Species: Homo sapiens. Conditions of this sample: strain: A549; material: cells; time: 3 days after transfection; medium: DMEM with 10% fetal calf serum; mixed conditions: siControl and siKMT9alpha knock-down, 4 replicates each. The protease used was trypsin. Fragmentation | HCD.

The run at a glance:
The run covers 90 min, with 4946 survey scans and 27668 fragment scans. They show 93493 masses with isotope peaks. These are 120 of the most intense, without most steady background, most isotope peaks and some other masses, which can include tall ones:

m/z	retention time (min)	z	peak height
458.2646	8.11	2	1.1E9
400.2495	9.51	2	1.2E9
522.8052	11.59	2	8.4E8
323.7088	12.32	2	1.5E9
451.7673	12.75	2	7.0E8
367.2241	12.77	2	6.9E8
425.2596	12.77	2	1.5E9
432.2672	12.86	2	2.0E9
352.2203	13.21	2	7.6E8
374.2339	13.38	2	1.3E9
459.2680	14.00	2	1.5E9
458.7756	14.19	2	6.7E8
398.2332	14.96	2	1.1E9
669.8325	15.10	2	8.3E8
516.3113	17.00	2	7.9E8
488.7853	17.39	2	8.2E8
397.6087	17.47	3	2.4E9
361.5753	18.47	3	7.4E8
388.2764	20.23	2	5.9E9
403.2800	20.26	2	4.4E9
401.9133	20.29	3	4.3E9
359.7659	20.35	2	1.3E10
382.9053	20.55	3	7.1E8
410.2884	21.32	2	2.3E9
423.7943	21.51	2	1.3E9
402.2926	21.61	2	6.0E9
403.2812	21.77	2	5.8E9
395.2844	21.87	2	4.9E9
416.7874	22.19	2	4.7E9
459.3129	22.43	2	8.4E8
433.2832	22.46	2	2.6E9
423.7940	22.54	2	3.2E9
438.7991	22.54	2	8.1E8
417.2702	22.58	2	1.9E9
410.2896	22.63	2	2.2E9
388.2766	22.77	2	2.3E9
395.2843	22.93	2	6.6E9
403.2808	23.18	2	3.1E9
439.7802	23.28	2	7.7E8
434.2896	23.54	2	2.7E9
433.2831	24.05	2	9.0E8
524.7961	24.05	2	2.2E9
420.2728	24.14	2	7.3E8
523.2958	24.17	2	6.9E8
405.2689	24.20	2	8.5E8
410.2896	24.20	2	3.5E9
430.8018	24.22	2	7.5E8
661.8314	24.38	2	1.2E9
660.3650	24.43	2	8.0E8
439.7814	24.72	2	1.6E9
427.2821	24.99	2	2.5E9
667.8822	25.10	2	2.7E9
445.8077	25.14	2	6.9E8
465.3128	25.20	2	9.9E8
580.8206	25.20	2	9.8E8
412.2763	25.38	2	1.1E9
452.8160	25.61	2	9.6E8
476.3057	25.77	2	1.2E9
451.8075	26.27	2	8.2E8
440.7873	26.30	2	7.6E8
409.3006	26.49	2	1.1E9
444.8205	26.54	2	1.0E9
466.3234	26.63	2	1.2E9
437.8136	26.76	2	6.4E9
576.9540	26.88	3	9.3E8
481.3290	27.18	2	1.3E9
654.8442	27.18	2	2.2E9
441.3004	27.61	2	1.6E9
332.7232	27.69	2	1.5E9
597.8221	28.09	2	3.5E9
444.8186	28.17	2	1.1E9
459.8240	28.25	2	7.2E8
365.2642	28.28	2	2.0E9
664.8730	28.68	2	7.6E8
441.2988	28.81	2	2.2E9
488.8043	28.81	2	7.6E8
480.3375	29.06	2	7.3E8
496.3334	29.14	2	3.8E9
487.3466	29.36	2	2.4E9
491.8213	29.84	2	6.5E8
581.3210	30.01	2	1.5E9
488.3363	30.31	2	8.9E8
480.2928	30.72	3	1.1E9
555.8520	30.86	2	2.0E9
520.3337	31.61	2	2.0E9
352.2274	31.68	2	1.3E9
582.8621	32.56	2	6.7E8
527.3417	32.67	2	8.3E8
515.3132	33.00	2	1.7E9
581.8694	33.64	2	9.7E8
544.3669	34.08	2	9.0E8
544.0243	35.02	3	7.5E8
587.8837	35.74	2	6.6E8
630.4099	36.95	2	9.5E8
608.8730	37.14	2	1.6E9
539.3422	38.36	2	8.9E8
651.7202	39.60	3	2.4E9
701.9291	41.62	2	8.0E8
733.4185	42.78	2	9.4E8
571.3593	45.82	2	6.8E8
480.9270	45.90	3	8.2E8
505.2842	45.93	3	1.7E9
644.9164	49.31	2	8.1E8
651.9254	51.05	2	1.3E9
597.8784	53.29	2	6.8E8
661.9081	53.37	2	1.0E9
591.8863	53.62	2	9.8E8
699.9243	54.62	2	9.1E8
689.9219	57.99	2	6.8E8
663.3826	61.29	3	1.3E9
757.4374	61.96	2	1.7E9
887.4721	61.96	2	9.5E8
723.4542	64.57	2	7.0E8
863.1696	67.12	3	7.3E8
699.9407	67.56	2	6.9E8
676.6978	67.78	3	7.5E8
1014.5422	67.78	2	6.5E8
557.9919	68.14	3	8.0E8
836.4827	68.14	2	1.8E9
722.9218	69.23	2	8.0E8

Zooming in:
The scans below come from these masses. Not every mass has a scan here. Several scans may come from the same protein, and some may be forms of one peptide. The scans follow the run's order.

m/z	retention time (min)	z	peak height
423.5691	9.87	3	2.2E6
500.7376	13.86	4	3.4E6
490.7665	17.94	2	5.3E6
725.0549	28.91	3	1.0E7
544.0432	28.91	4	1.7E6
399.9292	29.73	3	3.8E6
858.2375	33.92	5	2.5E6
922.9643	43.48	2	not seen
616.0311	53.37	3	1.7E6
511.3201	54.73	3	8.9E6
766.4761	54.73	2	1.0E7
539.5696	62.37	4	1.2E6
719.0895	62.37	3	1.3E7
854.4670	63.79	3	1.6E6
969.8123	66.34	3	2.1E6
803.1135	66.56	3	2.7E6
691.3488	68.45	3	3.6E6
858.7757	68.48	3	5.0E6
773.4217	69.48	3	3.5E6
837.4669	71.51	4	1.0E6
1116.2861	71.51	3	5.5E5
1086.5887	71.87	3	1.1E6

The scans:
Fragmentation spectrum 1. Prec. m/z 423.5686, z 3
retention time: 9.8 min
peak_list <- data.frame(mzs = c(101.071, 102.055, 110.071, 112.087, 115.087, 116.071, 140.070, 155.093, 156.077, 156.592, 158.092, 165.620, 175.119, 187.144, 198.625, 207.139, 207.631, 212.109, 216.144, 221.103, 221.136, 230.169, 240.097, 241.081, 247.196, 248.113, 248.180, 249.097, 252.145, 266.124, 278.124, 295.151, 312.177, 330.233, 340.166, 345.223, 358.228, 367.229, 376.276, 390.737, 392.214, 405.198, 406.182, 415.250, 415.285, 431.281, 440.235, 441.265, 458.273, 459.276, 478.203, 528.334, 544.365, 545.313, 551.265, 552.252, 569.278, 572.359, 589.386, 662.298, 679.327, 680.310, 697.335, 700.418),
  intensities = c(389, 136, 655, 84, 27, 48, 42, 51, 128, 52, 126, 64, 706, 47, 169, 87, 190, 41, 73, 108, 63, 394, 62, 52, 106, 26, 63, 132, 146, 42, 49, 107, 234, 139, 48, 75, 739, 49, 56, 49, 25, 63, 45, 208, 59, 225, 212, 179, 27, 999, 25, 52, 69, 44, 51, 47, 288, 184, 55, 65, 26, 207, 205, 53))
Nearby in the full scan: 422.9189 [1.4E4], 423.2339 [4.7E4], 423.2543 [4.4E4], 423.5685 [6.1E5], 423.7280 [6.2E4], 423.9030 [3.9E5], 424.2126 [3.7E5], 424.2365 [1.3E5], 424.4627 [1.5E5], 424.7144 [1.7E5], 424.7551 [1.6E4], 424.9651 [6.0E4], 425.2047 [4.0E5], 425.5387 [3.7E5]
Peaks accounted for: {"175.119": "y1", "312.177": "y2", "156.592": "y2++", "440.235": "y3", "569.278": "y4", "697.335": "y5", "358.228": "b1", "459.276": "b2", "572.359": "b3", "700.418": "b4", "158.092": "y1-NH3", "295.151": "y2-NH3", "212.109": "y3-NH3++", "551.265": "y4-H2O", "552.252": "y4-NH3", "679.327": "y5-H2O", "680.310": "y5-NH3", "340.166": "y5-H2O++", "441.265": "b2-H2O", "330.233": "a1", "431.281": "a2", "544.365": "a3", "266.124": "int(QH)", "101.071": "imm(Q)", "102.055": "imm(E)", "110.071": "imm(H)", "112.087": "imm(R-NH3)", "230.169": "tag ion"}
Best match: [TMT6plex]-QTLQEQHR
P(correct): 0.99

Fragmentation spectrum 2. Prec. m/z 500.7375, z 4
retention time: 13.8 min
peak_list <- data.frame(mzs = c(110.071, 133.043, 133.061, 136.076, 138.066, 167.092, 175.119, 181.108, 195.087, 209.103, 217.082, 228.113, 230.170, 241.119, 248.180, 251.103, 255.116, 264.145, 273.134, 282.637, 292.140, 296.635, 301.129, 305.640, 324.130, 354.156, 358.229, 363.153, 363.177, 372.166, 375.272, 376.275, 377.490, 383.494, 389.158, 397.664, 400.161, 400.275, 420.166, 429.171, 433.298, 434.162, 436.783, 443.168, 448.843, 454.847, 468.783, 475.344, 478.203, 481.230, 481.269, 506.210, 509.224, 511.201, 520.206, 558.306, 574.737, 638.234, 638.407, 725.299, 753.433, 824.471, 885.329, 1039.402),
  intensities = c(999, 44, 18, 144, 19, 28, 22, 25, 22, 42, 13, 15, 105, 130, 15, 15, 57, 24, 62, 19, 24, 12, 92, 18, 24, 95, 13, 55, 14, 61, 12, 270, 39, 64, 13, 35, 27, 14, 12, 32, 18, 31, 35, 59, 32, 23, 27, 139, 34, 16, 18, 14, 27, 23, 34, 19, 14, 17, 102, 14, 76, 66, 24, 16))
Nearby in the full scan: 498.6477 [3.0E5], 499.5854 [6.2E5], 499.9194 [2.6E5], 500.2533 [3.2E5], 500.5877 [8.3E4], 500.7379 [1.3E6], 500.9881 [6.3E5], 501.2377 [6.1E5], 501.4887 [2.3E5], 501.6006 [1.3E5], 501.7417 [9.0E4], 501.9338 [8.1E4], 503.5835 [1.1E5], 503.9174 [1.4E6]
Peaks accounted for: no assignments
Best match: none found

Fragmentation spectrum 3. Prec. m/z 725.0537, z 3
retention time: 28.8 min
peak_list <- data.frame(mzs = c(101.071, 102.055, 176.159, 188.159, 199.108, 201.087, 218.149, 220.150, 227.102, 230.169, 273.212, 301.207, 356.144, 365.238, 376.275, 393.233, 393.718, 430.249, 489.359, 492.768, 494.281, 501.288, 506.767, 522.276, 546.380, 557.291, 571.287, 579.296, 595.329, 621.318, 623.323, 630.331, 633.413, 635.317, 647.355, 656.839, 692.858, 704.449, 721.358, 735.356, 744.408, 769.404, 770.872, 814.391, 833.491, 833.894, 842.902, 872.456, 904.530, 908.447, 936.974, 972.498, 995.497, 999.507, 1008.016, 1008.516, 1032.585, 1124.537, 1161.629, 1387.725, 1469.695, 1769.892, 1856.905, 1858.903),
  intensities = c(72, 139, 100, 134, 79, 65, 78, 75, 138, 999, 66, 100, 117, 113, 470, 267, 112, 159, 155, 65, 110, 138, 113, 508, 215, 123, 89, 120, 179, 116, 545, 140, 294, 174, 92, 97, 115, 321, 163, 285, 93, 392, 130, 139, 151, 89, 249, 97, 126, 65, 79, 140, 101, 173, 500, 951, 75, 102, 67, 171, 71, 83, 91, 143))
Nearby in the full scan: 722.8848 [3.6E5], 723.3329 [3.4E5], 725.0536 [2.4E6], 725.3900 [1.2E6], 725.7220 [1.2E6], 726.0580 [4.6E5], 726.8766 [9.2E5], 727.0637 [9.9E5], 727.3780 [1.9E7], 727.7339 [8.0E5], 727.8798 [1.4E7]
Peaks accounted for: {"376.275": "y1", "489.359": "y2", "546.380": "y3", "633.413": "y4", "704.449": "y5", "833.491": "y6", "904.530": "y7", "1032.585": "y8", "1161.629": "y9", "1387.725": "y11", "872.456": "y14++", "936.974": "y15++", "301.207": "b1", "430.249": "b2", "501.288": "b3", "630.331": "b4", "393.718": "b5++", "506.767": "b7++", "571.287": "b8++", "635.317": "b9++", "1469.695": "b11", "735.356": "b11++", "770.872": "b12++", "814.391": "b13++", "842.902": "b14++", "769.404": "b5-NH3", "995.497": "b7-NH3", "1124.537": "b8-NH3", "833.894": "b14-H2O++", "273.212": "a1", "199.108": "int(PE-CO)", "201.087": "int(EA)", "227.102": "int(PE)", "356.144": "int(PEE)", "101.071": "imm(Q)", "102.055": "imm(E)", "230.169": "tag ion"}
Best match: [TMT6plex]-AEAERPEEQAEASGLK[TMT6plex]
P(correct): 0.99

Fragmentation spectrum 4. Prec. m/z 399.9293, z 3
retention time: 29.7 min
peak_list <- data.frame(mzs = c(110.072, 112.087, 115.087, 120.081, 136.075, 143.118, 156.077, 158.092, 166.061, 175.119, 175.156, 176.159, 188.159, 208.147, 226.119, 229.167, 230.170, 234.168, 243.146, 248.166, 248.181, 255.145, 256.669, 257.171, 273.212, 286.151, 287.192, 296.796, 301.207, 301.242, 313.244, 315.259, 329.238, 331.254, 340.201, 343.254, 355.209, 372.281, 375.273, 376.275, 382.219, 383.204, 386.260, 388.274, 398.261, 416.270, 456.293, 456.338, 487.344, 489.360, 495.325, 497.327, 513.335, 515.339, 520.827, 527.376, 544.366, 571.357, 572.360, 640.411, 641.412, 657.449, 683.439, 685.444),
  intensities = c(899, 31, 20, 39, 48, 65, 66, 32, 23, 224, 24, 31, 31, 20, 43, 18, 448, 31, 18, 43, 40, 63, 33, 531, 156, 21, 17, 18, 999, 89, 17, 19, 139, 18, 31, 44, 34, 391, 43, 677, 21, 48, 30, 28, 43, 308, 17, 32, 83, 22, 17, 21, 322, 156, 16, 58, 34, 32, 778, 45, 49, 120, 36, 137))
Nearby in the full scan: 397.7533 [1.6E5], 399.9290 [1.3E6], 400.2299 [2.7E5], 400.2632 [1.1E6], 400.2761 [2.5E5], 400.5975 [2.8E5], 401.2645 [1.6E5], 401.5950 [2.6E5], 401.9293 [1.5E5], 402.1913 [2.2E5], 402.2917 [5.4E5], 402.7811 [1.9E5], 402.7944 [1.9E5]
Peaks accounted for: {"376.275": "y1", "513.335": "y2", "257.171": "y2++", "683.439": "y4", "329.238": "b1", "416.270": "b2", "515.339": "b3", "572.360": "b4", "685.444": "b5", "495.325": "y2-H2O", "398.261": "b2-H2O", "497.327": "b3-H2O", "301.242": "a1", "388.274": "a2", "487.344": "a3", "544.366": "a4", "657.449": "a5", "110.072": "imm(H)", "230.170": "tag ion"}
Best match: [TMT6plex]-VSVGIHK[TMT6plex]
P(correct): 0.99

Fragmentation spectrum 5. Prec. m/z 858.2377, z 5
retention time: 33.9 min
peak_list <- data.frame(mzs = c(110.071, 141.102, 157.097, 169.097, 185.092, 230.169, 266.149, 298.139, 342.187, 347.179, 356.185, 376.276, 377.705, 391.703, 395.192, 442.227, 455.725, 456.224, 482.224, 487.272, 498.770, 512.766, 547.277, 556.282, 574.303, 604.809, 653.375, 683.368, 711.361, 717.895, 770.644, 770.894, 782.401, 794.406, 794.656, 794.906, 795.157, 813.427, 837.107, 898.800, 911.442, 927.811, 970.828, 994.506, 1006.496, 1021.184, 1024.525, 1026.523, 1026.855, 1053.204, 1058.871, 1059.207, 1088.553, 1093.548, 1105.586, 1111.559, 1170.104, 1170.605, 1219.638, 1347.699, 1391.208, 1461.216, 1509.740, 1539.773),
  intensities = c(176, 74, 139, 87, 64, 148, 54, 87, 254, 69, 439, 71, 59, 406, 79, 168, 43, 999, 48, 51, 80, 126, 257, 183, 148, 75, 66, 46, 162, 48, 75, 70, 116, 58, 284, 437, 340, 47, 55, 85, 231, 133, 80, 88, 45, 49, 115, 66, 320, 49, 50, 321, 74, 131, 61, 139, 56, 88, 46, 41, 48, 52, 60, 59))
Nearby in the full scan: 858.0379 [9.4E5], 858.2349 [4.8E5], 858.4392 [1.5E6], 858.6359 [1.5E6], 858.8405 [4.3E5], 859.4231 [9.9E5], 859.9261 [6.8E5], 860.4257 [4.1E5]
Peaks accounted for: {"376.276": "y1", "653.375": "y7++", "717.895": "y8++", "1105.586": "y12++", "1170.104": "y13++", "1219.638": "y14++", "813.427": "y14+++", "837.107": "y15+++", "1347.699": "y17++", "898.800": "y17+++", "1391.208": "y18++", "927.811": "y18+++", "970.828": "y19+++", "994.506": "y20+++", "1539.773": "y21++", "1026.855": "y21+++", "1059.207": "y22+++", "487.272": "b2", "574.303": "b3", "711.361": "b4", "356.185": "b4++", "782.401": "b5", "391.703": "b5++", "911.442": "b6", "456.224": "b6++", "1024.525": "b7", "512.766": "b7++", "1111.559": "b8", "556.282": "b8++", "604.809": "b9++", "347.179": "b4-H2O++", "1093.548": "b8-H2O", "547.277": "b8-H2O++", "683.368": "a4", "141.102": "int(PA-CO)", "157.097": "int(SP-CO)", "169.097": "int(PA)", "185.092": "int(SP)", "266.149": "int(PPA)", "298.139": "int(PAE)", "395.192": "int(PPAE)", "482.224": "int(PPAES)", "110.071": "imm(H)", "230.169": "tag ion", "1170.605": "y13++ M+1"}
Best match: [TMT6plex]-EQSHAEISPPAESGQAVEEC[Carbamidomethyl]K[TMT6plex]EEGEEK[TMT6plex]QEK[TMT6plex] selected as M+1
P(correct): 0.99

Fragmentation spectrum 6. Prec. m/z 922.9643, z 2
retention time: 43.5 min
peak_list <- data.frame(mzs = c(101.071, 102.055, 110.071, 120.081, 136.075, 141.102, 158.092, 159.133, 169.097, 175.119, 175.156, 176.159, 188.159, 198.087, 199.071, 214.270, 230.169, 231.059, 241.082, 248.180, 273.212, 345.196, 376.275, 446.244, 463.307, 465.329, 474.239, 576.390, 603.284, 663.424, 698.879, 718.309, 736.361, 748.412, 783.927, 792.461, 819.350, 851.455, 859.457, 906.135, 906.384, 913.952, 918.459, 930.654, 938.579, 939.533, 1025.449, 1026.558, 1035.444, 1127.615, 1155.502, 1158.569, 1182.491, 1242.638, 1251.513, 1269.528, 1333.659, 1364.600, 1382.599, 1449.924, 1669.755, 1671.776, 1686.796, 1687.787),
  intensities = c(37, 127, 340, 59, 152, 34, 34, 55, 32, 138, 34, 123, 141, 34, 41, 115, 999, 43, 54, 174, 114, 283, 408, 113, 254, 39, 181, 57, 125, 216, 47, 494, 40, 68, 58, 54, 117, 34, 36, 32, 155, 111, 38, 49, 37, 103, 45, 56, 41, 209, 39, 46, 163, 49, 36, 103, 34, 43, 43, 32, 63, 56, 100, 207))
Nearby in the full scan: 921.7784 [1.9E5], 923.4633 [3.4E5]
Peaks accounted for: {"376.275": "y1", "463.307": "y2", "576.390": "y3", "663.424": "y4", "792.461": "y5", "939.533": "y6", "1026.558": "y7", "1127.615": "y8", "1242.638": "y9", "345.196": "b1", "474.239": "b2", "603.284": "b3", "718.309": "b4", "819.350": "b5", "906.384": "b6", "1182.491": "b8", "1269.528": "b9", "1382.599": "b10", "1035.444": "b7-H2O", "1251.513": "b9-H2O", "1364.600": "b10-H2O", "446.244": "a2", "913.952": "precursor-H2O++", "102.055": "imm(E)", "120.081": "imm(F)", "230.169": "tag ion"}
Best match: [TMT6plex]-DEEDTSFESLSK[TMT6plex]
P(correct): 0.99

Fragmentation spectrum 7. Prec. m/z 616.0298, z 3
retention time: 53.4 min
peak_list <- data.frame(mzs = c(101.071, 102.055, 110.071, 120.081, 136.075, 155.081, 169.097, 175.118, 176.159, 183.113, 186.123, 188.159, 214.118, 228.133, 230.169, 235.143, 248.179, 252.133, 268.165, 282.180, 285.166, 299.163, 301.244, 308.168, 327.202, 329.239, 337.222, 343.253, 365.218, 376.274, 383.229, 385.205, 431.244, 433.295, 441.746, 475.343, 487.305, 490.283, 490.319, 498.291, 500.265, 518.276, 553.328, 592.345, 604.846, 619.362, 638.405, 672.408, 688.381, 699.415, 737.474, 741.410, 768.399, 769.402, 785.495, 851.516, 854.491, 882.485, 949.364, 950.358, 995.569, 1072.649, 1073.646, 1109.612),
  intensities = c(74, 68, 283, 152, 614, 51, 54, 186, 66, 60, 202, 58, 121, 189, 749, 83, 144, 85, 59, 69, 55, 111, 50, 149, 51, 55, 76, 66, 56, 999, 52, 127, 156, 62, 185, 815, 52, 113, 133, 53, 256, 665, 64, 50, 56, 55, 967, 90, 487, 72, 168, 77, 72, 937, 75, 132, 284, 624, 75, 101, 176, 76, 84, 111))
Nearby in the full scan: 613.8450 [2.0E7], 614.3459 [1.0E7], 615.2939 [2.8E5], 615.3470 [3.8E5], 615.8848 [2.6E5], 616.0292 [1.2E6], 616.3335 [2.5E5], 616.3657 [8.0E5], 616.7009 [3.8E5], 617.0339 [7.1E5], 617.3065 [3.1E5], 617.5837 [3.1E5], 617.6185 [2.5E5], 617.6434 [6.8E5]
Peaks accounted for: {"376.274": "y1", "475.343": "y2", "638.405": "y3", "737.474": "y4", "851.516": "y5", "431.244": "b2", "518.276": "b3", "769.402": "b6", "882.485": "b7", "995.569": "b8", "1109.612": "b9", "699.415": "y11-H2O++", "500.265": "b3-H2O", "490.283": "a3", "741.410": "a6", "854.491": "a7", "155.081": "int(PG)", "186.123": "int(NV-CO)", "214.118": "int(NV)", "228.133": "int(LN)", "252.133": "int(PPG)", "268.165": "int(PGL)", "327.202": "int(LNV)", "365.218": "int(PPGL)", "592.345": "int(PPGLLN)", "136.075": "imm(Y)", "230.169": "tag ion"}
Best match: [TMT6plex]-SNSPPGLLNVYVK[TMT6plex]
P(correct): 0.90

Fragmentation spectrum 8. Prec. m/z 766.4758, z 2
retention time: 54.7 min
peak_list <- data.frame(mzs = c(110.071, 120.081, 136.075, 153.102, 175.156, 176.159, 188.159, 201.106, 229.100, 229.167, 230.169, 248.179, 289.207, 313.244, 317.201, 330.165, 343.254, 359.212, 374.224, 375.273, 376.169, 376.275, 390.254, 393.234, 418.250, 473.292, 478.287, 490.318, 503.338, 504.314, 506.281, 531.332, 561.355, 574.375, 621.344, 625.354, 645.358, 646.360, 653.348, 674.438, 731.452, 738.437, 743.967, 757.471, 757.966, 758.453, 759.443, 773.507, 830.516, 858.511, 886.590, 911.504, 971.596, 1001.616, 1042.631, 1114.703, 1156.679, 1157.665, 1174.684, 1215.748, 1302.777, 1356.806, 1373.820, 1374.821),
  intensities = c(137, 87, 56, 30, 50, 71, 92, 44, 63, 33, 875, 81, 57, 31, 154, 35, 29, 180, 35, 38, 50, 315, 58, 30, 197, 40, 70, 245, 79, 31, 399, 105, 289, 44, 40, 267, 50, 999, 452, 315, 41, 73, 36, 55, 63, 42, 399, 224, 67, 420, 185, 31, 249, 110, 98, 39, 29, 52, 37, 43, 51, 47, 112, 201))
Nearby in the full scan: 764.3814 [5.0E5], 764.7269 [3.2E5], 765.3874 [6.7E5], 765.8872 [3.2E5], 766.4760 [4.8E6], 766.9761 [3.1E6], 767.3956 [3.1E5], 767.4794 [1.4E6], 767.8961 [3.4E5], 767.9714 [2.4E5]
Peaks accounted for: {"376.275": "y1", "490.318": "y2", "561.355": "y3", "674.438": "y4", "773.507": "y5", "886.590": "y6", "1001.616": "y7", "1114.703": "y8", "1215.748": "y9", "317.201": "b1", "418.250": "b2", "531.332": "b3", "646.360": "b4", "759.443": "b5", "858.511": "b6", "971.596": "b7", "1042.631": "b8", "1156.679": "b9", "473.292": "y2-NH3", "289.207": "a1", "390.254": "a2", "503.338": "a3", "731.452": "a5", "830.516": "a6", "757.471": "precursor-H2O++", "757.966": "precursor-NH3++", "330.165": "int(TLD)", "230.169": "tag ion"}
Best match: [TMT6plex]-STLDIVLANK[TMT6plex]
P(correct): 0.99

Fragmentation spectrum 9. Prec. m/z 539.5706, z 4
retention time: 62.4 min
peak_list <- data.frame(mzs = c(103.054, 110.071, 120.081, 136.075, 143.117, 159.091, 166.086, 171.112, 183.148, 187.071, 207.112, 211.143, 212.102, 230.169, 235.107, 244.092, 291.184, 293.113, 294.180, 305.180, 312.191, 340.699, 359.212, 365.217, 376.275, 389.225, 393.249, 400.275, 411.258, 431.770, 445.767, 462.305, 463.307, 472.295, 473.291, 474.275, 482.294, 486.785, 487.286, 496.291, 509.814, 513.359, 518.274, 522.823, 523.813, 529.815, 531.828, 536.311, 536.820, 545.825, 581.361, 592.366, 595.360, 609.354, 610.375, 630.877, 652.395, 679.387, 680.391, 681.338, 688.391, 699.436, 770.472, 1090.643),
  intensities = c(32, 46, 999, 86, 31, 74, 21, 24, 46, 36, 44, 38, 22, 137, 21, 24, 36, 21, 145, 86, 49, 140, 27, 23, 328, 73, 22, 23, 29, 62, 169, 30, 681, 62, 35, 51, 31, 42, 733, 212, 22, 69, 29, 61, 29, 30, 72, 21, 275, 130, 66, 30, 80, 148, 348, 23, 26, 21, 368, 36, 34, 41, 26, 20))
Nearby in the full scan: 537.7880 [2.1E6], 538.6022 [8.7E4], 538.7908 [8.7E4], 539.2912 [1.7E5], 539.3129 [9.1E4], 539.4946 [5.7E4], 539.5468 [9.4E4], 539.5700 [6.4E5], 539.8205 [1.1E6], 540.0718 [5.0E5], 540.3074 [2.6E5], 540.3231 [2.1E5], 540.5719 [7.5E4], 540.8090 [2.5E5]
Peaks accounted for: {"376.275": "y1", "463.307": "y2", "610.375": "y3", "359.212": "b1", "472.295": "b2", "609.354": "b3", "305.180": "b3++", "680.391": "b4", "340.699": "b4++", "389.225": "b5++", "445.767": "b6++", "496.291": "b7++", "1090.643": "b8", "545.825": "b8++", "595.360": "b9++", "630.877": "b10++", "688.391": "b11++", "592.366": "y3-H2O", "487.286": "b7-H2O++", "536.820": "b8-H2O++", "679.387": "b11-H2O++", "581.361": "a3", "652.395": "a4", "143.117": "int(VA-CO)", "171.112": "int(VA)", "183.148": "int(PL-CO)", "187.071": "int(AD)", "207.112": "int(FS-CO)", "211.143": "int(PL)", "235.107": "int(FS)", "244.092": "int(ADG)", "294.180": "int(PLT-H2O)", "312.191": "int(PLT)", "411.258": "int(PLTV)", "110.071": "imm(H)", "120.081": "imm(F)", "230.169": "tag ion"}
Best match: [TMT6plex]-ELHAPLTVVADGLFSK[TMT6plex]
P(correct): 0.99

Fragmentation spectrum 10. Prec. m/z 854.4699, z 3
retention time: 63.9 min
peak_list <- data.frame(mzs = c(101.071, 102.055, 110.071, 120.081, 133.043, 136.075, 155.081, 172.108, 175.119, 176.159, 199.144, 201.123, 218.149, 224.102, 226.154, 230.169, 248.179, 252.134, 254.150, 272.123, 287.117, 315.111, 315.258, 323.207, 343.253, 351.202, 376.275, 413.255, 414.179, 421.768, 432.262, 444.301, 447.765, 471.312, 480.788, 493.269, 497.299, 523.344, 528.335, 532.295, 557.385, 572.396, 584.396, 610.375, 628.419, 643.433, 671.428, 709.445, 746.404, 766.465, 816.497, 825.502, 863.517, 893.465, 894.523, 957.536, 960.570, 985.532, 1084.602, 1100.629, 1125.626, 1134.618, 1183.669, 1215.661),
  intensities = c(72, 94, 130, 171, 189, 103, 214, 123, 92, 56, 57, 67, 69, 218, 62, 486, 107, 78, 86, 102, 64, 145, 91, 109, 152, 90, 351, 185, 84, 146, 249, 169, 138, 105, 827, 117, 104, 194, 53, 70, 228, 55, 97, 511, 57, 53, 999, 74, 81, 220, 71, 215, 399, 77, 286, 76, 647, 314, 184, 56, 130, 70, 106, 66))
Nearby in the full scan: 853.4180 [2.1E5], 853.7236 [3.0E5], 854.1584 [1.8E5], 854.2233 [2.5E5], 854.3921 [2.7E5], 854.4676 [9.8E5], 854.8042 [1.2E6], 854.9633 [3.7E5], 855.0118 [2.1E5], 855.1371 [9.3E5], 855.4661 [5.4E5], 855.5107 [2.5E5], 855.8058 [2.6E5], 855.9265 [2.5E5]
Peaks accounted for: {"376.275": "y1", "523.344": "y2", "610.375": "y3", "709.445": "y4", "766.465": "y5", "863.517": "y6", "432.262": "y6++", "960.570": "y7", "480.788": "y7++", "343.253": "b1", "444.301": "b2", "557.385": "b3", "671.428": "b4", "825.502": "b6", "985.532": "b7", "1084.602": "b8", "1183.669": "b9", "1100.629": "y9-CH4SO", "1215.661": "y10-CH4SO", "315.258": "a1", "643.433": "a4", "957.536": "a7", "155.081": "int(PG)", "199.144": "int(VV)", "252.134": "int(PPG)", "254.150": "int(PGV)", "272.123": "int(VDG)", "315.111": "int(PGC[Carbamidomethyl])", "351.202": "int(PPGV)", "414.179": "int(PGC[Carbamidomethyl]V)", "120.081": "imm(F)", "133.043": "imm(C(cam))", "230.169": "tag ion"}
Best match: [TMT6plex]-ITINPGC[Carbamidomethyl]VVVDGM[Oxidation]PPGVSFK[TMT6plex]
P(correct): 0.99

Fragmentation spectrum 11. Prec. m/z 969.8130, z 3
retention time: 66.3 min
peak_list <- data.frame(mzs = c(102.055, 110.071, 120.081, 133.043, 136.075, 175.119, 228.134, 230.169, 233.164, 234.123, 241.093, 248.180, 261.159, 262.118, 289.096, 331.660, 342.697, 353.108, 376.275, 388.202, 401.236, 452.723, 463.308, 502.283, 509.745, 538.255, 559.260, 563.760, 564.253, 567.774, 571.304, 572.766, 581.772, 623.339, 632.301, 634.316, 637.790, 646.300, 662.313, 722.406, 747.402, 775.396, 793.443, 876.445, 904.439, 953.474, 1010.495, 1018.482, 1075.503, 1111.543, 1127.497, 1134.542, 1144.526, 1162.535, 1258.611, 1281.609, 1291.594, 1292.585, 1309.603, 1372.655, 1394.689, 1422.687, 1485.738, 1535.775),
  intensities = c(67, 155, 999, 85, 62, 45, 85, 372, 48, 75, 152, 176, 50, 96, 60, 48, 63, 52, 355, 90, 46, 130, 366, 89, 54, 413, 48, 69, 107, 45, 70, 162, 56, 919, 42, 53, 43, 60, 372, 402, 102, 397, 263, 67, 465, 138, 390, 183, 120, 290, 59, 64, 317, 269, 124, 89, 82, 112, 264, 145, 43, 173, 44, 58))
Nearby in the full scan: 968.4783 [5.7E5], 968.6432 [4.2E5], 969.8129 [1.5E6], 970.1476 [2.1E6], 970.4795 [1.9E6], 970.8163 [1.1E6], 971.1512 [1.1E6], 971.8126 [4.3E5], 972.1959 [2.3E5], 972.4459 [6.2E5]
Peaks accounted for: {"376.275": "y1", "463.308": "y2", "623.339": "y3", "722.406": "y4", "793.443": "y5", "953.474": "y6", "1010.495": "y7", "1111.543": "y8", "1258.611": "y9", "1372.655": "y10", "1485.738": "y11", "401.236": "b2", "502.283": "b3", "662.313": "b4", "775.396": "b5", "904.439": "b6", "1018.482": "b7", "1075.503": "b8", "1162.535": "b9", "1309.603": "b10", "1422.687": "b11", "1535.775": "b12", "1144.526": "b9-H2O", "1291.594": "b10-H2O", "1292.585": "b10-NH3", "634.316": "a4", "747.402": "a5", "876.445": "a6", "1134.542": "a9", "1281.609": "a10", "1394.689": "a11", "228.134": "int(LN)", "233.164": "int(FL-CO)", "234.123": "int(NF-CO)", "261.159": "int(FL)", "262.118": "int(NF)", "289.096": "int(GC[Carbamidomethyl]A)", "102.055": "imm(E)", "120.081": "imm(F)", "133.043": "imm(C(cam))", "230.169": "tag ion"}
Best match: [TMT6plex]-GNTC[Carbamidomethyl]LENGSFLLNFTGC[Carbamidomethyl]AVC[Carbamidomethyl]SK[TMT6plex]
P(correct): 0.99

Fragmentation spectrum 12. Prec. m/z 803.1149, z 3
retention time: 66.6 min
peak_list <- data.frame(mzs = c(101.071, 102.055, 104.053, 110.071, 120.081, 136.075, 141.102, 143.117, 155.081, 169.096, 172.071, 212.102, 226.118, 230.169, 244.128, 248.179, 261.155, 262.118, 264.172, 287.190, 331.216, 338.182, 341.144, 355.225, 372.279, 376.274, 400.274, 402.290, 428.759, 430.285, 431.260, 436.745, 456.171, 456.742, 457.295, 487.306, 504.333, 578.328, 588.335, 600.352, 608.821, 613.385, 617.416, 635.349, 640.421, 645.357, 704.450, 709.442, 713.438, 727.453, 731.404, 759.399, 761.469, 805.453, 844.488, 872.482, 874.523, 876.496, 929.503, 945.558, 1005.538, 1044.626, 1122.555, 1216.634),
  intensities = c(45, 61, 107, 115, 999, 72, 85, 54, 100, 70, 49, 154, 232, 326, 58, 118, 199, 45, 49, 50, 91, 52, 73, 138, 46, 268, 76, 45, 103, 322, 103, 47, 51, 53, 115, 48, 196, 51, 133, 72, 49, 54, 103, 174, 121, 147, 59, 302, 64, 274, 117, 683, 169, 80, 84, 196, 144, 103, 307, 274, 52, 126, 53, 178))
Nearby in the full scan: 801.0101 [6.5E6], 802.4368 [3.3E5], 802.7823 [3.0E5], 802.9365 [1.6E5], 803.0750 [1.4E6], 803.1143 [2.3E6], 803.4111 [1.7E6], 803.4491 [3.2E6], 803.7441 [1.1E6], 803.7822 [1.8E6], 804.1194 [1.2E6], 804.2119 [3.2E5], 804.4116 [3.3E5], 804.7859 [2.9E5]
Peaks accounted for: {"376.274": "y1", "504.333": "y2", "617.416": "y3", "704.450": "y4", "761.469": "y5", "876.496": "y6", "1005.538": "y7", "1216.634": "y9", "608.821": "y9++", "331.216": "b1", "430.285": "b2", "640.421": "b4", "727.453": "b5", "874.523": "b6", "945.558": "b7", "1044.626": "b8", "487.306": "y2-NH3", "709.442": "b5-H2O", "402.290": "a2", "212.102": "int(PN)", "341.144": "int(PNE)", "456.171": "int(PNED)", "101.071": "imm(Q)", "102.055": "imm(E)", "120.081": "imm(F)", "230.169": "tag ion"}
Best match: [TMT6plex]-TVPISFAVFPNEDGSLQK[TMT6plex]
P(correct): 0.99

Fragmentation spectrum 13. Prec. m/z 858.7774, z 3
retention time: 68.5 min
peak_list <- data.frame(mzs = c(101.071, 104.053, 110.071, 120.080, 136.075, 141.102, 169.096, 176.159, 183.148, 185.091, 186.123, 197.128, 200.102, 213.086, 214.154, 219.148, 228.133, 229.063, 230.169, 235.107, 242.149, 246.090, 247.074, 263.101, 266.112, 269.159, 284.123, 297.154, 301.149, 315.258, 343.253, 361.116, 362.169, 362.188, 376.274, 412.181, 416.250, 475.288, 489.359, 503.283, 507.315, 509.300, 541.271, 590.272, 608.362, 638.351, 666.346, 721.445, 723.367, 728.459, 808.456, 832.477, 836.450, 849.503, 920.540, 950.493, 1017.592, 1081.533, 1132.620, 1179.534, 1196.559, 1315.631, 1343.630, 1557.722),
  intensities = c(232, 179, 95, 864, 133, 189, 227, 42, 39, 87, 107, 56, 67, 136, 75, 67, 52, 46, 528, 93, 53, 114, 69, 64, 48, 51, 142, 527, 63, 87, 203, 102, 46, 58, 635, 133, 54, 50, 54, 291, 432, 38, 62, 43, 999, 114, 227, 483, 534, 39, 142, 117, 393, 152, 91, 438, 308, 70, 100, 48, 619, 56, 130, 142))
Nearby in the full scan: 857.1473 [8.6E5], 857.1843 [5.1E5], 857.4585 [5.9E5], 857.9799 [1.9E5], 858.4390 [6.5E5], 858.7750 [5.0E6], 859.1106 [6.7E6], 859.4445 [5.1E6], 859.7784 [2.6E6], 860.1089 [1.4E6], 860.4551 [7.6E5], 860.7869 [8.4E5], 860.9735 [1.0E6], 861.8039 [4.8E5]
Peaks accounted for: {"376.274": "y1", "507.315": "y2", "608.362": "y3", "721.445": "y4", "849.503": "y5", "920.540": "y6", "1017.592": "y7", "509.300": "y7++", "1132.620": "y8", "343.253": "b1", "503.283": "b2", "666.346": "b3", "723.367": "b4", "836.450": "b5", "950.493": "b6", "1081.533": "b7", "1196.559": "b8", "1343.630": "b9", "1557.722": "b11", "832.477": "y5-NH3", "416.250": "y5-H2O++", "1179.534": "b8-NH3", "315.258": "a1", "475.288": "a2", "638.351": "a3", "808.456": "a5", "1315.631": "a9", "141.102": "int(PA-CO)", "169.096": "int(PA)", "185.091": "int(DP-CO)", "200.102": "int(AQ)", "213.086": "int(DP)", "214.154": "int(QI-CO)", "228.133": "int(LN)", "235.107": "int(DF-CO)", "242.149": "int(QI)", "246.090": "int(NM)", "247.074": "int(MD)", "263.101": "int(DF)", "284.123": "int(DPA)", "297.154": "int(PAQ)", "361.116": "int(NMD)", "362.169": "int(DFV)", "412.181": "int(DPAQ)", "101.071": "imm(Q)", "104.053": "imm(M)", "120.080": "imm(F)", "136.075": "imm(Y)", "230.169": "tag ion"}
Best match: [TMT6plex]-LC[Carbamidomethyl]YGLNMDFVDPAQITMK[TMT6plex]
P(correct): 0.99

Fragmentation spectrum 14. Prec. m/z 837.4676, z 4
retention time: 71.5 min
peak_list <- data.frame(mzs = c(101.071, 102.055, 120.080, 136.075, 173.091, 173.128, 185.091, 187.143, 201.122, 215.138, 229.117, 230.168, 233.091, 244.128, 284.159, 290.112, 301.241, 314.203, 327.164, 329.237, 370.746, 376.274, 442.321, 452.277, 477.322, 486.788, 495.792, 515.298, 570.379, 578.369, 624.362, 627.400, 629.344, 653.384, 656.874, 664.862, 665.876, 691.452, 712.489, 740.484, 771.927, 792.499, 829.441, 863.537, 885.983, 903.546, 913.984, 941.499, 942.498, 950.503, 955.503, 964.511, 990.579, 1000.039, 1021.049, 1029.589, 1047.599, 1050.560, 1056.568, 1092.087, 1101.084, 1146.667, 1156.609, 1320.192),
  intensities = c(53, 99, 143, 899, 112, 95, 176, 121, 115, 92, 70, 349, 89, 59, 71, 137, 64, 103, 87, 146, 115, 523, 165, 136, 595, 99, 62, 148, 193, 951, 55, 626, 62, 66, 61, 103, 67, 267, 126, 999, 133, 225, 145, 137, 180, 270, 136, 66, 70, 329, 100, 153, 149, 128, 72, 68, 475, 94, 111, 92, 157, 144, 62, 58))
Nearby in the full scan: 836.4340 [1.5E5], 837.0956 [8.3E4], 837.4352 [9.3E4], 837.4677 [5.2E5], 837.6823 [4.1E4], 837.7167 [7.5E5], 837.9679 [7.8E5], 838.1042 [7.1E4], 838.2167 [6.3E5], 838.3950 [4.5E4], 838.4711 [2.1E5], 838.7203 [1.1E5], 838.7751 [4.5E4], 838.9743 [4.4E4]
Peaks accounted for: {"376.274": "y1", "477.322": "y2", "578.369": "y3", "691.452": "y4", "792.499": "y5", "863.537": "y6", "629.344": "y10++", "664.862": "y11++", "771.927": "y13++", "829.441": "y14++", "885.983": "y15++", "950.503": "y16++", "1000.039": "y17++", "1050.560": "y18++", "1101.084": "y19++", "329.237": "b1", "442.321": "b2", "570.379": "b3", "627.400": "b4", "740.484": "b5", "903.546": "b6", "990.579": "b7", "1047.599": "b8", "1146.667": "b9", "941.499": "y16-H2O++", "1092.087": "y19-H2O++", "1029.589": "b8-H2O", "301.241": "a1", "712.489": "a5", "173.091": "int(TA)", "173.128": "int(VT-CO)", "187.143": "int(TL-CO)", "201.122": "int(VT)", "215.138": "int(TL)", "229.117": "int(VE)", "244.128": "int(SGV)", "101.071": "imm(Q)", "102.055": "imm(E)", "136.075": "imm(Y)", "230.168": "tag ion"}
Best match: [TMT6plex]-VIQGLYSGVTTVELDTLAAETAATLTTK[TMT6plex] + a sodium ion in place of a proton (+21.982 Da) (site open)
P(correct): 0.90

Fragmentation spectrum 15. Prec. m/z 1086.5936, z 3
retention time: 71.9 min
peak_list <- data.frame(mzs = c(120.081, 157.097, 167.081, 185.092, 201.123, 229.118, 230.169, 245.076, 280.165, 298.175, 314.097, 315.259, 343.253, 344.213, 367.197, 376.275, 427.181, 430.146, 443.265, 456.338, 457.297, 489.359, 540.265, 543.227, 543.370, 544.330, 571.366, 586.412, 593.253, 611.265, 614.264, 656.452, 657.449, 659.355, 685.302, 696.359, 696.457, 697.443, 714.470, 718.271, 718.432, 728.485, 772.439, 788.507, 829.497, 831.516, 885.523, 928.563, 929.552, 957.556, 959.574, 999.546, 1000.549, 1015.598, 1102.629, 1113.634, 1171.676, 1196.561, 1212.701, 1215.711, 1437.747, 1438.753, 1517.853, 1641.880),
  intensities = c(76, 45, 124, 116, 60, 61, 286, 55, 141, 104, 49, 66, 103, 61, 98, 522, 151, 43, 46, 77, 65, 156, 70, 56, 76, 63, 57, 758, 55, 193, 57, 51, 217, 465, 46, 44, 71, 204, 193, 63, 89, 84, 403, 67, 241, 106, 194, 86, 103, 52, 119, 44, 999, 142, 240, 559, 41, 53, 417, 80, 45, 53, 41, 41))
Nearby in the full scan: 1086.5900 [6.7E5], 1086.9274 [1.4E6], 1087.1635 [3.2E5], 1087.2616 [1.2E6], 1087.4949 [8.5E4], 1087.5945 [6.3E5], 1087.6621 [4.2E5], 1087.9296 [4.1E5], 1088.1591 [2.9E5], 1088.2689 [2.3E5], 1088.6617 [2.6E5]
Peaks accounted for: no assignments
Best match: unknown
Seems to contain ions of: [TMT6plex]-ILSISADIETIGEILK[TMT6plex]/2 at m/z 1087.16, with y1 376.275, b2 456.338, y2 489.359, b3 543.370, b4 656.452, y5 788.507, b7 929.552, b9 1171.676, y12 1517.853

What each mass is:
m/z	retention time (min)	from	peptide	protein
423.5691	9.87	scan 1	[TMT6plex]-QTLQEQHR	PLEKHA7
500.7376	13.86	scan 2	unknown	-
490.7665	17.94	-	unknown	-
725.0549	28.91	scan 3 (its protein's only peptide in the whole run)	[TMT6plex]-AEAERPEEQAEASGLK[TMT6plex]	AKAP12 (rests on one peptide)
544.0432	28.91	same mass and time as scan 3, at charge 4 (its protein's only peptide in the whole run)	[TMT6plex]-AEAERPEEQAEASGLK[TMT6plex]	AKAP12 (rests on one peptide)
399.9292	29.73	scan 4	[TMT6plex]-VSVGIHK[TMT6plex]	RRM1
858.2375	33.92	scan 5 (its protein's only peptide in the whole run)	[TMT6plex]-EQSHAEISPPAESGQAVEEC[Carbamidomethyl]K[TMT6plex]EEGEEK[TMT6plex]QEK[TMT6plex] selected as M+1	AKAP12 (rests on one peptide)
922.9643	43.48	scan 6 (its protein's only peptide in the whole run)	[TMT6plex]-DEEDTSFESLSK[TMT6plex]	TANK (rests on one peptide)
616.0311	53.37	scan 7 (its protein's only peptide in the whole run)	[TMT6plex]-SNSPPGLLNVYVK[TMT6plex]	PTPRM (rests on one peptide)
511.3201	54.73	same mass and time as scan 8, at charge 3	[TMT6plex]-STLDIVLANK[TMT6plex]	RRM1
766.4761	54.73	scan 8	[TMT6plex]-STLDIVLANK[TMT6plex]	RRM1
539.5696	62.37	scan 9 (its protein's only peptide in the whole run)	[TMT6plex]-ELHAPLTVVADGLFSK[TMT6plex]	SQLE (rests on one peptide)
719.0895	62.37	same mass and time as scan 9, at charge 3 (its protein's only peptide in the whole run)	[TMT6plex]-ELHAPLTVVADGLFSK[TMT6plex]	SQLE (rests on one peptide)
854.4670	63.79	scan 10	[TMT6plex]-ITINPGC[Carbamidomethyl]VVVDGM[Oxidation]PPGVSFK[TMT6plex]	GTF2I
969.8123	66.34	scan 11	[TMT6plex]-GNTC[Carbamidomethyl]LENGSFLLNFTGC[Carbamidomethyl]AVC[Carbamidomethyl]SK[TMT6plex]	CHURC1
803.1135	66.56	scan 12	[TMT6plex]-TVPISFAVFPNEDGSLQK[TMT6plex]	HEBP1
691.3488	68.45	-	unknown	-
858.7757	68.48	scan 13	[TMT6plex]-LC[Carbamidomethyl]YGLNMDFVDPAQITMK[TMT6plex]	RRM1
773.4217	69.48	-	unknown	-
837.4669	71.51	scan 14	[TMT6plex]-VIQGLYSGVTTVELDTLAAETAATLTTK[TMT6plex] plus a sodium ion in place of a proton (+21.982 Da), site not determined	RRM1
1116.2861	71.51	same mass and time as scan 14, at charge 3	[TMT6plex]-VIQGLYSGVTTVELDTLAAETAATLTTK[TMT6plex] plus a sodium ion in place of a proton (+21.982 Da), site not determined	RRM1
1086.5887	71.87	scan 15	unknown	-

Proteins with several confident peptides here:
- Scans 3 and 5: 2 peptides of A-kinase anchor protein 12 (AKAP12, Q02952). These scans cover residues 246-275 and 1072-1087 of its 1782 residues.
- Scans 4, 8, 13 and 14: 4 peptides of Ribonucleoside-diphosphate reductase large subunit (RRM1, P23921). These scans cover residues 25-70, 119-128 and 174-180 of its 792 residues.